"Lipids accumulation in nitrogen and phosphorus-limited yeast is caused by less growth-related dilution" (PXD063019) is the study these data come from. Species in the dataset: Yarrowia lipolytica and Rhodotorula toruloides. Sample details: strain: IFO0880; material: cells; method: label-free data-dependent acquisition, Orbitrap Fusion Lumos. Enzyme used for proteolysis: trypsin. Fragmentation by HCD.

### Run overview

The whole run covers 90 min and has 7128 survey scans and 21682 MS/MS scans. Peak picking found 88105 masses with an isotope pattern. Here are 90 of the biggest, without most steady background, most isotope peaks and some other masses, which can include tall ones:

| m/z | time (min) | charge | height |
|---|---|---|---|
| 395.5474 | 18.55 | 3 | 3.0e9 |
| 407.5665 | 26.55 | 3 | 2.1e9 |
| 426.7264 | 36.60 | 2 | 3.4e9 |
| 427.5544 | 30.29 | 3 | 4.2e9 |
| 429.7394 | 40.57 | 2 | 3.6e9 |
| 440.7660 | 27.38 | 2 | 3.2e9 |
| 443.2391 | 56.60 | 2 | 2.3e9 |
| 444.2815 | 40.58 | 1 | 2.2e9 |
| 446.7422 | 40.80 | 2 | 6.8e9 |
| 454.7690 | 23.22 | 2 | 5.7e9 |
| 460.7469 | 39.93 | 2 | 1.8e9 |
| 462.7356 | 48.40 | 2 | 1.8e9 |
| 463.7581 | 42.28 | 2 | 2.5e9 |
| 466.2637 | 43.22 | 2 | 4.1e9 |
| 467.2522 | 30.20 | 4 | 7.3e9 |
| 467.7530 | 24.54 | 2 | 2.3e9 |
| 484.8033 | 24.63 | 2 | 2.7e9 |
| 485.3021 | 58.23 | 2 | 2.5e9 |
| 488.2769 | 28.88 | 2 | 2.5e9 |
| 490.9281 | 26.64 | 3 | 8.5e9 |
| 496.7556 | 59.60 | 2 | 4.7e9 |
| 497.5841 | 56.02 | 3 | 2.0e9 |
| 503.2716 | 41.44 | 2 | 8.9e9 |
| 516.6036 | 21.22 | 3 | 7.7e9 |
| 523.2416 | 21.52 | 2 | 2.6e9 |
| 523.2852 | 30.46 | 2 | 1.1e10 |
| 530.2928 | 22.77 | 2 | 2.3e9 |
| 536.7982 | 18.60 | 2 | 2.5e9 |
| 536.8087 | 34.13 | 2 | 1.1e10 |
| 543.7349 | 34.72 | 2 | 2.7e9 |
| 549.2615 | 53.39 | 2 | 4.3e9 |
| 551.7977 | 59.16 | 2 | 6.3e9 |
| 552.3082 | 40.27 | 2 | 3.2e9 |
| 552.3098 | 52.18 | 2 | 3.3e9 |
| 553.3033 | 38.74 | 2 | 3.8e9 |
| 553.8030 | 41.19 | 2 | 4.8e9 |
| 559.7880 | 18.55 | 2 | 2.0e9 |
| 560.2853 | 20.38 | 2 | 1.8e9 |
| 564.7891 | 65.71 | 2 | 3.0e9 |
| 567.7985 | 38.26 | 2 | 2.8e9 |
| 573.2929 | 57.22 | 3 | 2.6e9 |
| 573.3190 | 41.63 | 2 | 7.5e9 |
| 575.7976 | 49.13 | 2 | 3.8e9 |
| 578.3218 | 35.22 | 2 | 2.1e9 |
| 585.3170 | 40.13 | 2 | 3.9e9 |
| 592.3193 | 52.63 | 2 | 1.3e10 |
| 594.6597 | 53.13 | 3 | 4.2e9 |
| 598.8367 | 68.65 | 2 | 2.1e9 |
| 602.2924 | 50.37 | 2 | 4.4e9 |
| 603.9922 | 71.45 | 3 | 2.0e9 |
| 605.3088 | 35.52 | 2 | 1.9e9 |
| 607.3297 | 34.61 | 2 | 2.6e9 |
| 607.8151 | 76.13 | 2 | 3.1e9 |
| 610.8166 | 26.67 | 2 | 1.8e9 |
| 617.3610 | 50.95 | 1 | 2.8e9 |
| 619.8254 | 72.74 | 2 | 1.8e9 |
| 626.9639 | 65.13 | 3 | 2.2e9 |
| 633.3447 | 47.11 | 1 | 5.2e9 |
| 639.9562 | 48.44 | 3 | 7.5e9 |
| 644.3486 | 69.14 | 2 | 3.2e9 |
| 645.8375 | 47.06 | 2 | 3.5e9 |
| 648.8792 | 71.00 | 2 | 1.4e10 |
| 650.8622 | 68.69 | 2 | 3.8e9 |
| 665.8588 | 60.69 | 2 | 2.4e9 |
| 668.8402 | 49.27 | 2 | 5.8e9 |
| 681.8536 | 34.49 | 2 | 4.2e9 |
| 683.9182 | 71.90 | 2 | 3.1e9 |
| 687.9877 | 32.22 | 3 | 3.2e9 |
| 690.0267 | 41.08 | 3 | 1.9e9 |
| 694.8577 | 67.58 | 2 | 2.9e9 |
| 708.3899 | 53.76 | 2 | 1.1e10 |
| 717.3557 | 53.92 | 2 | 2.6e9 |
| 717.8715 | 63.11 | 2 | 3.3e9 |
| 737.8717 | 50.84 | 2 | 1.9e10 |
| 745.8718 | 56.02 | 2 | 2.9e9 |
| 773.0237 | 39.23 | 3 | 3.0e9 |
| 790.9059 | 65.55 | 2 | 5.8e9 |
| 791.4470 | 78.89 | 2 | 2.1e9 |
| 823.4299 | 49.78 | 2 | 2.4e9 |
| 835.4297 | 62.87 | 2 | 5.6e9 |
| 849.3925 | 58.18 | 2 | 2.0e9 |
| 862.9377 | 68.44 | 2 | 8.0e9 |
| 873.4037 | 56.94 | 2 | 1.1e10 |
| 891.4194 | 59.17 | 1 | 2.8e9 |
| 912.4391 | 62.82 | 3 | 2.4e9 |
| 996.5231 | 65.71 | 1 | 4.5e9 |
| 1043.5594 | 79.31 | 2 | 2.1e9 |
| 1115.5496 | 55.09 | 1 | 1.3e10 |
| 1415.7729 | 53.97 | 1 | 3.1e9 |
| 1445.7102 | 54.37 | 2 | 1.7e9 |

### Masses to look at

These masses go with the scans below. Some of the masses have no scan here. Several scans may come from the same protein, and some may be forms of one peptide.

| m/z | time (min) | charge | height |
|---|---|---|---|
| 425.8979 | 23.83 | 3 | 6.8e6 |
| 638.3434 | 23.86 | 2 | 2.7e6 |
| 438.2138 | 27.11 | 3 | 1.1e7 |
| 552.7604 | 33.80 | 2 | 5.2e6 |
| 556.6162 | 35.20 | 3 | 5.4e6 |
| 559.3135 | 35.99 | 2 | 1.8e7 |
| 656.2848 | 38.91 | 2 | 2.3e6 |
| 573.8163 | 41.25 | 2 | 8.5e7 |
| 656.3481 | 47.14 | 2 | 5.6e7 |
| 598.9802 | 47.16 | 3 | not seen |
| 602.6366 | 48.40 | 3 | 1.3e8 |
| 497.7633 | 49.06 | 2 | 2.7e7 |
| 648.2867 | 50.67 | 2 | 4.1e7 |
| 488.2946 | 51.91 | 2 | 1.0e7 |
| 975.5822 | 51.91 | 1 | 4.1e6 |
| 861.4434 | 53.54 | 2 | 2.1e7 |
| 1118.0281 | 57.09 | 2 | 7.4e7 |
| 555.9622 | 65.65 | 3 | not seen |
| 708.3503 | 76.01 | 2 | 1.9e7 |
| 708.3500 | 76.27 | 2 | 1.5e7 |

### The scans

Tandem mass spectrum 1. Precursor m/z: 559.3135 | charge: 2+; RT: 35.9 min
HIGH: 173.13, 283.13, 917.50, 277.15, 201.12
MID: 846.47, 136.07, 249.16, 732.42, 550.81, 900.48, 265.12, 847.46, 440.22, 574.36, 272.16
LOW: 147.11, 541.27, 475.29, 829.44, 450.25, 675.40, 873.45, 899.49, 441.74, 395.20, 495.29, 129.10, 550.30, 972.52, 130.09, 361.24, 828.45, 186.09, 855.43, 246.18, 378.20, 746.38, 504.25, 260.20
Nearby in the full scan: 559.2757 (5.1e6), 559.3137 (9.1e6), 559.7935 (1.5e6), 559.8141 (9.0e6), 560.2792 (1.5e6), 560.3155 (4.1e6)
Match: SLANGTVNTLK (confident)
Protein: BY PROTMAP: gi|472587780|gb|EMS25276.1| chromatin assembly factor 1 subunit A [Rhodosporidium toruloides NP11] gi|647398840|emb|CDR43074.1| RHTO0S07e07866g1_1 [Rhodosporidium toruloides] (FGENESH: predicted gene_7.257, A0A0K3CLD5)
Assignments:
129.10  y1-H2O+
130.09  y1-NH3+
147.11  y1+
173.13  a2+
186.09  int. AN
201.12  b2+
260.20  y2+
272.16  b3+
361.24  y3+
450.25  y9-H2O++
475.29  y4+
550.81  parent-NH3++
574.36  y5+
675.40  y6+
732.42  y7+
828.45  y8-H2O+
829.44  y8-NH3+
846.47  y8+
899.49  y9-H2O+
900.48  y9-NH3+
917.50  y9+

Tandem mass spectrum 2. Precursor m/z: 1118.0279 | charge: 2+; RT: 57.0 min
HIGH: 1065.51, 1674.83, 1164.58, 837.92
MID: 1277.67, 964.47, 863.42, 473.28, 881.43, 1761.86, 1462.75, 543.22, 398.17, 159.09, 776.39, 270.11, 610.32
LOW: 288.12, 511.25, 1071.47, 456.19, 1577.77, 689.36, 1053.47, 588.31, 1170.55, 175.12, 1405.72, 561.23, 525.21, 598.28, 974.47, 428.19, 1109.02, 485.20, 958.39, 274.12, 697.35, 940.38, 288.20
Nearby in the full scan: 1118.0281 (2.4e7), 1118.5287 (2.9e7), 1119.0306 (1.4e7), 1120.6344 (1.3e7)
Match: EASWSPDGQLVTTSSTDGQIR (confident)
Protein: Uncharacterized protein (FGENESH: predicted gene_5.58, A0A0K3CDI3)
Assignments:
159.09  imm W
175.12  y1+
270.11  b3-H2O+
274.12  int. SW
288.12  b3+
288.20  y2+
398.17  int. PDGQ
456.19  b4-H2O+
473.28  y4+
511.25  int. PDGQL
543.22  b5-H2O+
561.23  b5+
588.31  y5+
610.32  int. PDGQLV
689.36  y6+
776.39  y7+
837.92  y16++
863.42  y8+
881.43  y17++
940.38  b9-H2O+
958.39  b9+
964.47  y9+
974.47  y18++
1053.47  b10-H2O+
1065.51  y10+
1071.47  b10+
1109.02  parent-H2O++
1164.58  y11+
1170.55  b11+
1277.67  y12+
1405.72  y13+
1462.75  y14+
1577.77  y15+
1674.83  y16+
1761.86  y17+

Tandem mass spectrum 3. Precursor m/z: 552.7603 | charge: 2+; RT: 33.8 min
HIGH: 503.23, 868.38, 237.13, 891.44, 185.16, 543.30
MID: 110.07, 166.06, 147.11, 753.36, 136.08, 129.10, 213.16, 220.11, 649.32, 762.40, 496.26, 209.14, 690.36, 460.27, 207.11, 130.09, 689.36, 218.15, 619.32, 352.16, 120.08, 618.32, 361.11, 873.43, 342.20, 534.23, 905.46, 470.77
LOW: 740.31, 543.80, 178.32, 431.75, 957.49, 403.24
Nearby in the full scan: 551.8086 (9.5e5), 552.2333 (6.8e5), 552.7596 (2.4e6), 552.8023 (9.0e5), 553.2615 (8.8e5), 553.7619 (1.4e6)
Match: VHDAADMFAK (confident)
Protein: BY PROTMAP: gi|342321232|gb|EGU13166.1| ADP/ATP carrier receptor [Rhodotorula glutinis ATCC 204091] (FGENESH: predicted gene_9.508, A0A0K3CQ54)
Assignments:
110.07  imm H
120.08  imm F
129.10  y1-H2O+
130.09  y1-NH3+
147.11  y1+
209.14  a2+
218.15  y2+
237.13  b2+
352.16  b3+
496.26  y4+
503.23  y9++
740.31  b7+
753.36  y7+
868.38  y8+
Probably mixed in: VIELAEQSSK, charge 2, m/z 552.30; its peaks: b2+ 213.16, b3+ 342.20, y6+ 649.32, y7+ 762.40, y8+ 891.44

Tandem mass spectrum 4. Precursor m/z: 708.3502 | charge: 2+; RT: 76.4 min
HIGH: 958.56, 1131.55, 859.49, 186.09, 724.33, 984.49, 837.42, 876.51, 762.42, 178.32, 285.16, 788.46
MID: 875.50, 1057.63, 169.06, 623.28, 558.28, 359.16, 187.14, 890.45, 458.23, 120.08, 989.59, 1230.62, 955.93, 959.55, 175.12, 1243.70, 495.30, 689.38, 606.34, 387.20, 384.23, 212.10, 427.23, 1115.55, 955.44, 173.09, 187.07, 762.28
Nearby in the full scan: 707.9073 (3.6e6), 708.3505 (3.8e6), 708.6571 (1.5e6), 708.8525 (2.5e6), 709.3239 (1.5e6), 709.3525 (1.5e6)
Match: GQVFFITGEFDR (confident)
Protein: BY PROTMAP: gi|342321232|gb|EGU13166.1| ADP/ATP carrier receptor [Rhodotorula glutinis ATCC 204091] (FGENESH: predicted gene_9.508, A0A0K3CQ54)
Assignments:
120.08  imm F
169.06  b2-NH3+
175.12  y1+
186.09  b2+
285.16  b3+
623.28  y5+
724.33  y6+
837.42  y7+
984.49  y8+
1131.55  y9+
1230.62  y10+

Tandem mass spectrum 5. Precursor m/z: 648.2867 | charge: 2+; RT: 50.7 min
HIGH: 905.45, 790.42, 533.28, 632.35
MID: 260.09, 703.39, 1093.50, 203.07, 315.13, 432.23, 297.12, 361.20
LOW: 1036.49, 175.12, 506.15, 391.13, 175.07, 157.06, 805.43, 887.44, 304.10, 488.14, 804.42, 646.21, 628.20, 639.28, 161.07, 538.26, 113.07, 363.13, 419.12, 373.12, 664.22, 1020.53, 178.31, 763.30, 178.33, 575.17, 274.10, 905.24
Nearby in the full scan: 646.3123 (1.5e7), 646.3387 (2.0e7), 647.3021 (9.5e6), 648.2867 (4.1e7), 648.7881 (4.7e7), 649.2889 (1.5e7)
Match: SDGMDSAVTAWR (confident)
Protein: Retrograde transporter (AAT19DRAFT_15239, A0A2T0A6M7)
Assignments:
175.07  a2+
175.12  y1+
203.07  b2+
260.09  b3+
274.10  int. DSA
304.10  int. DGM
361.20  y2+
363.13  a4+
373.12  b4-H2O+
391.13  b4+
419.12  int. DGMD
432.23  y3+
488.14  b5-H2O+
506.15  b5+
533.28  y4+
538.26  y10-H2O++
575.17  b6-H2O+
632.35  y5+
639.28  parent-H2O++
646.21  b7-H2O+
664.22  b7+
703.39  y6+
763.30  b8+
790.42  y7+
887.44  y8-H2O+
905.45  y8+
1036.49  y9+
1093.50  y10+

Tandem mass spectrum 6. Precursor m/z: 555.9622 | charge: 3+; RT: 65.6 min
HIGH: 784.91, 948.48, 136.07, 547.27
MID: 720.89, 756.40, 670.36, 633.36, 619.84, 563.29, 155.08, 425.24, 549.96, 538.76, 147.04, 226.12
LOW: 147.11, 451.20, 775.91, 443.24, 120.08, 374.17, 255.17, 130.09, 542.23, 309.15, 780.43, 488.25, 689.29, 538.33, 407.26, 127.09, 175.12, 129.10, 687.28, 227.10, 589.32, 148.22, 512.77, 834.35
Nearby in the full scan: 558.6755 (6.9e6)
Match: PGATTITSSMLGAFRR (confident)
Protein: GTP cyclohydrolase 1 (RHTO0S_05e09054g, A0A061AUS6)
Assignments:
120.08  imm F
127.09  a2+
155.08  b2+
175.12  y1+
226.12  b3+
309.15  b4-H2O+
512.77  y9++
549.96  parent-H2O+++
563.29  y10++
589.32  y5-NH3+
619.84  y11++
670.36  y12++
720.89  y13++
756.40  y14++
775.91  y15-H2O++
784.91  y15++

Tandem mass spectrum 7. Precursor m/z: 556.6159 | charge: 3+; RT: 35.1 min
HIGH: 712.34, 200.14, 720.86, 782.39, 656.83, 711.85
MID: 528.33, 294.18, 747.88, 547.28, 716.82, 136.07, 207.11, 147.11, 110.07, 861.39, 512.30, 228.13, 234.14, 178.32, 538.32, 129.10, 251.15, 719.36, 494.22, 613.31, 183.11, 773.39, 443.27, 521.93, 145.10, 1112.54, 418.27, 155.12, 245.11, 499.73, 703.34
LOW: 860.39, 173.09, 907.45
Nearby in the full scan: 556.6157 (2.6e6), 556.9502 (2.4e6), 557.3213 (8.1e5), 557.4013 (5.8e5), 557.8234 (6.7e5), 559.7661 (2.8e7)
Match: NLQSLHQQGEDALSK (confident)
Protein: Retrograde transporter (AAT19DRAFT_15239, A0A2T0A6M7)
Assignments:
110.07  imm H
129.10  y1-H2O+
147.11  y1+
200.14  a2+
228.13  b2+
234.14  y2+
251.15  int. LH
418.27  y4+
613.31  y11++
656.83  y12++
711.85  y13-H2O++
712.34  y13-NH3++
719.36  y7+
720.86  y13++
1112.54  y10+

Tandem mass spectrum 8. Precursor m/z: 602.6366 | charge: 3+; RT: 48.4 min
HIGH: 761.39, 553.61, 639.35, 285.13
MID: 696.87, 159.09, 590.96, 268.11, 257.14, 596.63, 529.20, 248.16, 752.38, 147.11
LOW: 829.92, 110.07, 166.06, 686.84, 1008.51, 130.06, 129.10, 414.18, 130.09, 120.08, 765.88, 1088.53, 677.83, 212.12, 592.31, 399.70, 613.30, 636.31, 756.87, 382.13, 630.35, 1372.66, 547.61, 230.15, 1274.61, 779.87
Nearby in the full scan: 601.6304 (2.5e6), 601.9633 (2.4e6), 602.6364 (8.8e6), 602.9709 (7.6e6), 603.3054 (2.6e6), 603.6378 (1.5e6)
Match: FHEDLRPGYVGTWTK (confident)
Protein: BY PROTMAP: gi|472587780|gb|EMS25276.1| chromatin assembly factor 1 subunit A [Rhodosporidium toruloides NP11] gi|647398840|emb|CDR43074.1| RHTO0S07e07866g1_1 [Rhodosporidium toruloides] (FGENESH: predicted gene_7.257, A0A0K3CLD5)
Assignments:
110.07  imm H
120.08  imm F
129.10  y1-H2O+
130.09  y1-NH3+
147.11  y1+
159.09  imm W
230.15  y2-H2O+
248.16  y2+
257.14  a2+
285.13  b2+
382.13  int. HED
399.70  b6++
414.18  b3+
529.20  b4+
553.61  y14+++
592.31  y5+
596.63  parent-H2O+++
630.35  y11-H2O++
636.31  b11++
639.35  y11++
677.83  b12-H2O++
686.84  b12++
696.87  y12++
752.38  y13-H2O++
761.39  y13++
779.87  b13++
829.92  y14++
1008.51  y9+
1372.66  b12+

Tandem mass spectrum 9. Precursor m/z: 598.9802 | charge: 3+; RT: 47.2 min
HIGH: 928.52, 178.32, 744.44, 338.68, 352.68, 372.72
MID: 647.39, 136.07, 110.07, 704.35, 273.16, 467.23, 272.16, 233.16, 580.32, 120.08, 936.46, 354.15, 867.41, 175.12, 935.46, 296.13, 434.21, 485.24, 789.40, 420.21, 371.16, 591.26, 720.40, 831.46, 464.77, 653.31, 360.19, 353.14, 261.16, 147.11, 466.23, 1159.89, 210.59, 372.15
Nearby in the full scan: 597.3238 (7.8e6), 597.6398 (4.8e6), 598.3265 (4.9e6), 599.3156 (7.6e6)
Match: THTHNLYPSPPYIVR (confident)
Protein: BY PROTMAP: gi|472587780|gb|EMS25276.1| chromatin assembly factor 1 subunit A [Rhodosporidium toruloides NP11] gi|647398840|emb|CDR43074.1| RHTO0S07e07866g1_1 [Rhodosporidium toruloides] (FGENESH: predicted gene_7.257, A0A0K3CLD5)
Assignments:
110.07  imm H
136.07  imm Y
175.12  y1+
296.13  b5++
352.68  b6++
372.72  y6++
434.21  b7++
464.77  y8++
591.26  b5+
647.39  y5+
704.35  b6+
744.44  y6+
831.46  y7+
867.41  b7+
928.52  y8+

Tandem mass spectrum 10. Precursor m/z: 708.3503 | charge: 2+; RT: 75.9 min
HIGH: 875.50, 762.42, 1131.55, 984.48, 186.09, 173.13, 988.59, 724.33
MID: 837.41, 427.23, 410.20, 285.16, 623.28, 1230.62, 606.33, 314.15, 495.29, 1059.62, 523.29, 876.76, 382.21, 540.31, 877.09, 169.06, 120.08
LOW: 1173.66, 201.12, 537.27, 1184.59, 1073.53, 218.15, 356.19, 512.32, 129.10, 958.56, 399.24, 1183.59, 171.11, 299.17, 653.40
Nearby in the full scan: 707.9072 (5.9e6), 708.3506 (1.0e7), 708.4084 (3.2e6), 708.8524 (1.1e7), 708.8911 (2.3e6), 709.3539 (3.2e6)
The same precursor as scan 4. Shared peaks include scan 4's b2+, b3+, y5+, y6+, y7+, y8+, y9+ and y10+.
Match: GQVFFITGEFDR (confident)
Protein: BY PROTMAP: gi|342321232|gb|EGU13166.1| ADP/ATP carrier receptor [Rhodotorula glutinis ATCC 204091] (FGENESH: predicted gene_9.508, A0A0K3CQ54)
Assignments:
120.08  imm F
169.06  b2-NH3+
186.09  b2+
285.16  b3+
410.20  y7-H2O++
623.28  y5+
724.33  y6+
837.41  y7+
984.48  y8+
1131.55  y9+
1230.62  y10+
Probably mixed in: LGANAILGVSMAVAK, charge 2, m/z 707.91; its peaks: b2+ 171.11, y2+ 218.15, b4+ 356.19, b5+ 427.23, b6+ 540.31, y6+ 606.33, b7+ 653.40, y8+ 762.42, y9+ 875.50, y10+ 988.59, y11+ 1059.62, y12+ 1173.66

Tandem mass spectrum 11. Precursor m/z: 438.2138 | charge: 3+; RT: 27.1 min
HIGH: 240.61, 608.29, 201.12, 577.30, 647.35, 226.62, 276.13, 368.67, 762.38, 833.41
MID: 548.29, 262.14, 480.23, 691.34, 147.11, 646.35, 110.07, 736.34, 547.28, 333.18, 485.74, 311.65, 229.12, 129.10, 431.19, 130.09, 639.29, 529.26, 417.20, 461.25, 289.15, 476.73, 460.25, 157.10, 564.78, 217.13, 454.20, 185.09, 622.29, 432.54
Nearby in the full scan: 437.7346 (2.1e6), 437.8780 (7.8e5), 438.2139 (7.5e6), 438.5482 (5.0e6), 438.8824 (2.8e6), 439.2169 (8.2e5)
Match: PSASHAANPFADK (confident)
Protein: Uncharacterized protein (FGENESH: predicted gene_5.58, A0A0K3CDI3)
Assignments:
110.07  imm H
129.10  y1-H2O+
130.09  y1-NH3+
147.11  y1+
157.10  a2+
185.09  b2+
240.61  b5++
262.14  y2+
276.13  b6++
289.15  y5++
311.65  b7++
333.18  y3+
368.67  b8++
417.20  b9++
431.19  int. PFAD
432.54  parent-NH3+++
476.73  y9-H2O++
485.74  y9++
529.26  y10++
564.78  y11++
577.30  y5+
608.29  y12++
622.29  b7+
691.34  y6+
736.34  b8+
762.38  y7+
833.41  y8+

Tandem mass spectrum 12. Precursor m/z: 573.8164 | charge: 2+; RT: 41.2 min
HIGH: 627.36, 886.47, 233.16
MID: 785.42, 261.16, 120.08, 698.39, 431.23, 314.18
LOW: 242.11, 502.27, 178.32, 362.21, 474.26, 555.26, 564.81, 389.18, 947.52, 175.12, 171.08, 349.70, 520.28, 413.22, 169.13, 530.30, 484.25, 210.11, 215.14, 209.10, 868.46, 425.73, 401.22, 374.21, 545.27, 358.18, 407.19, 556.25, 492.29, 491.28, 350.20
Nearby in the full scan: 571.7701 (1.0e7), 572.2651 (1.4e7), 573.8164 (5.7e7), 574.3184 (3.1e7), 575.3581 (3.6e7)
Match: FITSAPVGGAAR (confident)
Protein: Uncharacterized protein (FGENESH: predicted gene_5.58, A0A0K3CDI3)
Assignments:
120.08  imm F
175.12  y1+
215.14  int. IT
233.16  a2+
261.16  b2+
314.18  y7++
349.70  y8++
362.21  b3+
374.21  y4+
431.23  y5+
491.28  y11-H2O++
502.27  b5-H2O+
520.28  b5+
530.30  y6+
564.81  parent-H2O++
627.36  y7+
698.39  y8+
785.42  y9+
868.46  y10-H2O+
886.47  y10+

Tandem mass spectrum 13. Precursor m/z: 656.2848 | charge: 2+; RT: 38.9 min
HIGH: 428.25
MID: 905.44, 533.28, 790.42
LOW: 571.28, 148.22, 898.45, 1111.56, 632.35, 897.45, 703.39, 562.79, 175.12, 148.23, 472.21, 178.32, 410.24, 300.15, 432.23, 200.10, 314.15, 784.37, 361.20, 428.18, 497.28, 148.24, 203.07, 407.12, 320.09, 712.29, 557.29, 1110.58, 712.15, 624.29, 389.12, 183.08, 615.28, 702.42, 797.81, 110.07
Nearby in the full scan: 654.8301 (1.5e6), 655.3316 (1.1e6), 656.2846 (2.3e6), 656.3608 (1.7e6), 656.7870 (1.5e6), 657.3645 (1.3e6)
Relative to scan 5, this peptide measures about 16.00 Da heavier. Shared peaks include scan 5's y1+, y2+, y3+, y4+, y5+, y6+, y7+ and y8+. Moved by the same mass: that scan's b4+ to 407.12.
Match: SDGM[Oxidation]DSAVTAWR (confident)
Protein: Retrograde transporter (AAT19DRAFT_15239, A0A2T0A6M7)
Assignments:
175.12  y1+
203.07  b2+
320.09  int. DGM[Oxidation]
361.20  y2+
389.12  b4-H2O+
407.12  b4+
432.23  y3+
533.28  y4+
632.35  y5+
703.39  y6+
790.42  y7+
905.44  y8+

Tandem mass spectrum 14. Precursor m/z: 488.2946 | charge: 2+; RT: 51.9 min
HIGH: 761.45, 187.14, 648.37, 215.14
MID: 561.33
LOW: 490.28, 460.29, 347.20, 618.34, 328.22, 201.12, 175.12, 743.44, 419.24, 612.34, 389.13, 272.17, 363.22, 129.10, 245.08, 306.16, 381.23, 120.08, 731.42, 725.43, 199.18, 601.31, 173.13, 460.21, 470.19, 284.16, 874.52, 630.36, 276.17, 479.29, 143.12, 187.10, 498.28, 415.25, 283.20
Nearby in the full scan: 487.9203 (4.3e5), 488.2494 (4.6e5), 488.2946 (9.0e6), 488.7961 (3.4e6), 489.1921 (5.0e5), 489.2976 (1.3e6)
Match: TLISTLATR (confident)
Protein: BY PROTMAP: gi|472587780|gb|EMS25276.1| chromatin assembly factor 1 subunit A [Rhodosporidium toruloides NP11] gi|647398840|emb|CDR43074.1| RHTO0S07e07866g1_1 [Rhodosporidium toruloides] (FGENESH: predicted gene_7.257, A0A0K3CLD5)
Assignments:
173.13  int. IS-CO
175.12  y1+
187.14  a2+
201.12  int. IS
215.14  b2+
272.17  y5-H2O++
276.17  y2+
328.22  b3+
347.20  y3+
381.23  y7++
415.25  b4+
460.29  y4+
479.29  parent-H2O++
561.33  y5+
630.36  y6-H2O+
648.37  y6+
743.44  y7-H2O+
761.45  y7+
Probably mixed in: EDLQALMR, charge 2, m/z 488.25; its peaks: b2+ 245.08, y2+ 306.16, y3+ 419.24, y4+ 490.28, y5+ 618.34, y6+ 731.42

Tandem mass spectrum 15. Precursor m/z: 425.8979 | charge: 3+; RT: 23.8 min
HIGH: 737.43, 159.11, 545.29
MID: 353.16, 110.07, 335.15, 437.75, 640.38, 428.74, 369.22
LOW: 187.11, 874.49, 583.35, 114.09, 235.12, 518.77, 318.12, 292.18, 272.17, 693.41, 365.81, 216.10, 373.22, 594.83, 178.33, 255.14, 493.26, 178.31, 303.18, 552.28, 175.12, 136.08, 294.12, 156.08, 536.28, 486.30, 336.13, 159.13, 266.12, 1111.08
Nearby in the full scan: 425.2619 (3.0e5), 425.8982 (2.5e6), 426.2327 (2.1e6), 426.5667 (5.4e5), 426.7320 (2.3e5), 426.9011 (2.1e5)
Match: SVSQHPGPLTPR (confident)
Protein: BY PROTMAP: gi|342321232|gb|EGU13166.1| ADP/ATP carrier receptor [Rhodotorula glutinis ATCC 204091] (FGENESH: predicted gene_9.508, A0A0K3CQ54)
Assignments:
110.07  imm H
159.11  a2+
175.12  y1+
187.11  b2+
216.10  int. SQ
235.12  int. HP
255.14  y2-NH3+
266.12  int. QH
272.17  y2+
292.18  y5++
335.15  int. SQH-H2O
353.16  int. SQH
369.22  y7++
373.22  y3+
428.74  y8-H2O++
437.75  y8++
486.30  y4+
493.26  y9-NH3++
536.28  y10-H2O++
545.29  y10++
583.35  y5+
594.83  y11++
640.38  y6+
737.43  y7+
874.49  y8+

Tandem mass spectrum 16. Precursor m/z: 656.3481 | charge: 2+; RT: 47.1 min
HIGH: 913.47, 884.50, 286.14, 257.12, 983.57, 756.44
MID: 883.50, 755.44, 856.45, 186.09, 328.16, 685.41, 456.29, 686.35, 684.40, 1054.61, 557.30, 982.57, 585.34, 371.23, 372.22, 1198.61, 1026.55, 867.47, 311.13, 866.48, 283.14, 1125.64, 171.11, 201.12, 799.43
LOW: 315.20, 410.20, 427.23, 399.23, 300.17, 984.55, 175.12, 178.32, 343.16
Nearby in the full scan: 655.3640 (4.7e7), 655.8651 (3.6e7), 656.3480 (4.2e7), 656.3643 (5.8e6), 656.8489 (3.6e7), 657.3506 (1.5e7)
Match: LGDLGGLEGQGPAK (confident)
Protein: Retrograde transporter (AAT19DRAFT_15239, A0A2T0A6M7)
Assignments:
171.11  b2+
201.12  y2-NH3+
283.14  int. QGP
286.14  b3+
315.20  y3+
343.16  int. GDLG
372.22  y4+
557.30  y6+
686.35  y7+
799.43  y8+
856.45  y9+
913.47  y10+
1026.55  y11+
1198.61  y13+
Probably mixed in: ANAAVQAVEPLAR, charge 2, m/z 655.36; its peaks: y1+ 175.12, b2+ 186.09, b3+ 257.12, b4+ 328.16, b5+ 427.23, y4+ 456.29, y5+ 585.34, y6+ 684.40, y7+ 755.44, y8+ 883.50, y9+ 982.57

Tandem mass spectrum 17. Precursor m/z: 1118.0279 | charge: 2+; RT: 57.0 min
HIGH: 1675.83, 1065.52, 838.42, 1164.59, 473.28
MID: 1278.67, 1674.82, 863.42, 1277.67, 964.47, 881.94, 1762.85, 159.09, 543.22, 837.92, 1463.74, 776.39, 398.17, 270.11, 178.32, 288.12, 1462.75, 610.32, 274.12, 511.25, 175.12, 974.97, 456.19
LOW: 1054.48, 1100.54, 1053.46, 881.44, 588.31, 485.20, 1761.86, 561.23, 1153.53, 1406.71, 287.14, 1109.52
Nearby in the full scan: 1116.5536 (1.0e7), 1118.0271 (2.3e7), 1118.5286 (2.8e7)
Same precursor as scan 2 and at about the same time. The peaks in common include that scan's y10+, y11+, y12+, y14+, y16+, y16++, y17+ and y17++.
Match: EASWSPDGQLVTTSSTDGQIR (confident)
Protein: Uncharacterized protein (FGENESH: predicted gene_5.58, A0A0K3CDI3)
Assignments:
159.09  imm W
175.12  y1+
270.11  b3-H2O+
274.12  int. SW
288.12  b3+
398.17  int. PDGQ
456.19  b4-H2O+
473.28  y4+
511.25  int. PDGQL
543.22  b5-H2O+
561.23  b5+
588.31  y5+
610.32  int. PDGQLV
776.39  y7+
837.92  y16++
863.42  y8+
881.44  y17++
964.47  y9+
1053.46  b10-H2O+
1054.48  b10-H2O+ 13C
1065.52  y10+
1109.52  parent-NH3++
1164.59  y11+
1277.67  y12+
1278.67  y12+ 13C
1462.75  y14+
1463.74  y14+ 13C
1674.82  y16+
1761.86  y17+

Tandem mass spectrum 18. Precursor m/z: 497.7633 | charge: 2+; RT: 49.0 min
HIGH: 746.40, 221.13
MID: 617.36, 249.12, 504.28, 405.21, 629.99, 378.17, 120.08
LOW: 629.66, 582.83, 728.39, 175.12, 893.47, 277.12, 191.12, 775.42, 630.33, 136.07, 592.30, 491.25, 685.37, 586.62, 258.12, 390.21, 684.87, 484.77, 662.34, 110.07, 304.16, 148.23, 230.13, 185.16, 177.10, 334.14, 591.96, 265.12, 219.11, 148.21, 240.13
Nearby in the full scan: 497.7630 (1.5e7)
Match: TFELVTER (confident)
Protein: Retrograde transporter (AAT19DRAFT_15239, A0A2T0A6M7)
Assignments:
120.08  imm F
175.12  y1+
221.13  a2+
249.12  b2+
277.12  int. FE
304.16  y2+
378.17  b3+
405.21  y3+
491.25  b4+
504.28  y4+
617.36  y5+
728.39  y6-H2O+
746.40  y6+
893.47  y7+

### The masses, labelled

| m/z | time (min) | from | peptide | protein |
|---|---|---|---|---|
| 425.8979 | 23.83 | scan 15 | SVSQHPGPLTPR | BY PROTMAP: gi|342321232|gb|EGU13166.1| ADP/ATP carrier receptor [Rhodotorula glutinis ATCC 204091] (A0A0K3CQ54) |
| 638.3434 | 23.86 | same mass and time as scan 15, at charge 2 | SVSQHPGPLTPR | BY PROTMAP: gi|342321232|gb|EGU13166.1| ADP/ATP carrier receptor [Rhodotorula glutinis ATCC 204091] (A0A0K3CQ54) |
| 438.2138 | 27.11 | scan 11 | PSASHAANPFADK | Uncharacterized protein (A0A0K3CDI3) |
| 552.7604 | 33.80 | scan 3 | VHDAADMFAK | BY PROTMAP: gi|342321232|gb|EGU13166.1| ADP/ATP carrier receptor [Rhodotorula glutinis ATCC 204091] (A0A0K3CQ54) |
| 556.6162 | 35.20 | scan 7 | NLQSLHQQGEDALSK | Retrograde transporter (A0A2T0A6M7) |
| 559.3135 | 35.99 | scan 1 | SLANGTVNTLK | BY PROTMAP: gi|472587780|gb|EMS25276.1| chromatin assembly factor 1 subunit A [Rhodosporidium toruloides NP11] gi|647398840|emb|CDR43074.1| RHTO0S07e07866g1_1 [Rhodosporidium toruloides] (A0A0K3CLD5) |
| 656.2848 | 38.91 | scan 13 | SDGM[Oxidation]DSAVTAWR | Retrograde transporter (A0A2T0A6M7) |
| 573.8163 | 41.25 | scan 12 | FITSAPVGGAAR | Uncharacterized protein (A0A0K3CDI3) |
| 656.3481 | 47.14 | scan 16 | LGDLGGLEGQGPAK | Retrograde transporter (A0A2T0A6M7) |
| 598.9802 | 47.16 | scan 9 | THTHNLYPSPPYIVR | BY PROTMAP: gi|472587780|gb|EMS25276.1| chromatin assembly factor 1 subunit A [Rhodosporidium toruloides NP11] gi|647398840|emb|CDR43074.1| RHTO0S07e07866g1_1 [Rhodosporidium toruloides] (A0A0K3CLD5) |
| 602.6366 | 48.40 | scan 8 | FHEDLRPGYVGTWTK | BY PROTMAP: gi|472587780|gb|EMS25276.1| chromatin assembly factor 1 subunit A [Rhodosporidium toruloides NP11] gi|647398840|emb|CDR43074.1| RHTO0S07e07866g1_1 [Rhodosporidium toruloides] (A0A0K3CLD5) |
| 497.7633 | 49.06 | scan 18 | TFELVTER | Retrograde transporter (A0A2T0A6M7) |
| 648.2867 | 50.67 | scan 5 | SDGMDSAVTAWR | Retrograde transporter (A0A2T0A6M7) |
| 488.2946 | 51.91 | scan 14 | TLISTLATR | BY PROTMAP: gi|472587780|gb|EMS25276.1| chromatin assembly factor 1 subunit A [Rhodosporidium toruloides NP11] gi|647398840|emb|CDR43074.1| RHTO0S07e07866g1_1 [Rhodosporidium toruloides] (A0A0K3CLD5) |
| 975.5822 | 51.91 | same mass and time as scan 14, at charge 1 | TLISTLATR | BY PROTMAP: gi|472587780|gb|EMS25276.1| chromatin assembly factor 1 subunit A [Rhodosporidium toruloides NP11] gi|647398840|emb|CDR43074.1| RHTO0S07e07866g1_1 [Rhodosporidium toruloides] (A0A0K3CLD5) |
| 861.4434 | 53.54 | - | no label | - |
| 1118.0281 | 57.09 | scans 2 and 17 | EASWSPDGQLVTTSSTDGQIR | Uncharacterized protein (A0A0K3CDI3) |
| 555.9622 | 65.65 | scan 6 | PGATTITSSMLGAFRR | GTP cyclohydrolase 1 (A0A061AUS6) |
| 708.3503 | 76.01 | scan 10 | GQVFFITGEFDR | BY PROTMAP: gi|342321232|gb|EGU13166.1| ADP/ATP carrier receptor [Rhodotorula glutinis ATCC 204091] (A0A0K3CQ54) |
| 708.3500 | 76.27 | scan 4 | GQVFFITGEFDR | BY PROTMAP: gi|342321232|gb|EGU13166.1| ADP/ATP carrier receptor [Rhodotorula glutinis ATCC 204091] (A0A0K3CQ54) |

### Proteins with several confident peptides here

- Scans 1, 8, 9 and 14: 4 peptides of BY PROTMAP: gi|472587780|gb|EMS25276.1| chromatin assembly factor 1 subunit A [Rhodosporidium toruloides NP11] gi|647398840|emb|CDR43074.1| RHTO0S07e07866g1_1 [Rhodosporidium toruloides] (FGENESH: predicted gene_7.257, A0A0K3CLD5). These scans cover residues 251-259, 552-566, 602-616 and 842-852 of its 935 residues.
- Scans 2, 11, 12 and 17: 3 peptides of Uncharacterized protein (FGENESH: predicted gene_5.58, A0A0K3CDI3). These scans cover residues 817-837, 1557-1568 and 1704-1716 of its 1955 residues.
- Scans 3, 4, 10 and 15: 3 peptides of BY PROTMAP: gi|342321232|gb|EGU13166.1| ADP/ATP carrier receptor [Rhodotorula glutinis ATCC 204091] (FGENESH: predicted gene_9.508, A0A0K3CQ54). These scans cover residues 392-403, 542-551 and 796-807 of its 837 residues.
- Scans 5, 7, 13, 16 and 18: 4 peptides of Retrograde transporter (AAT19DRAFT_15239, A0A2T0A6M7). These scans cover residues 224-231, 316-330, 555-566 and 1118-1131 of its 1735 residues.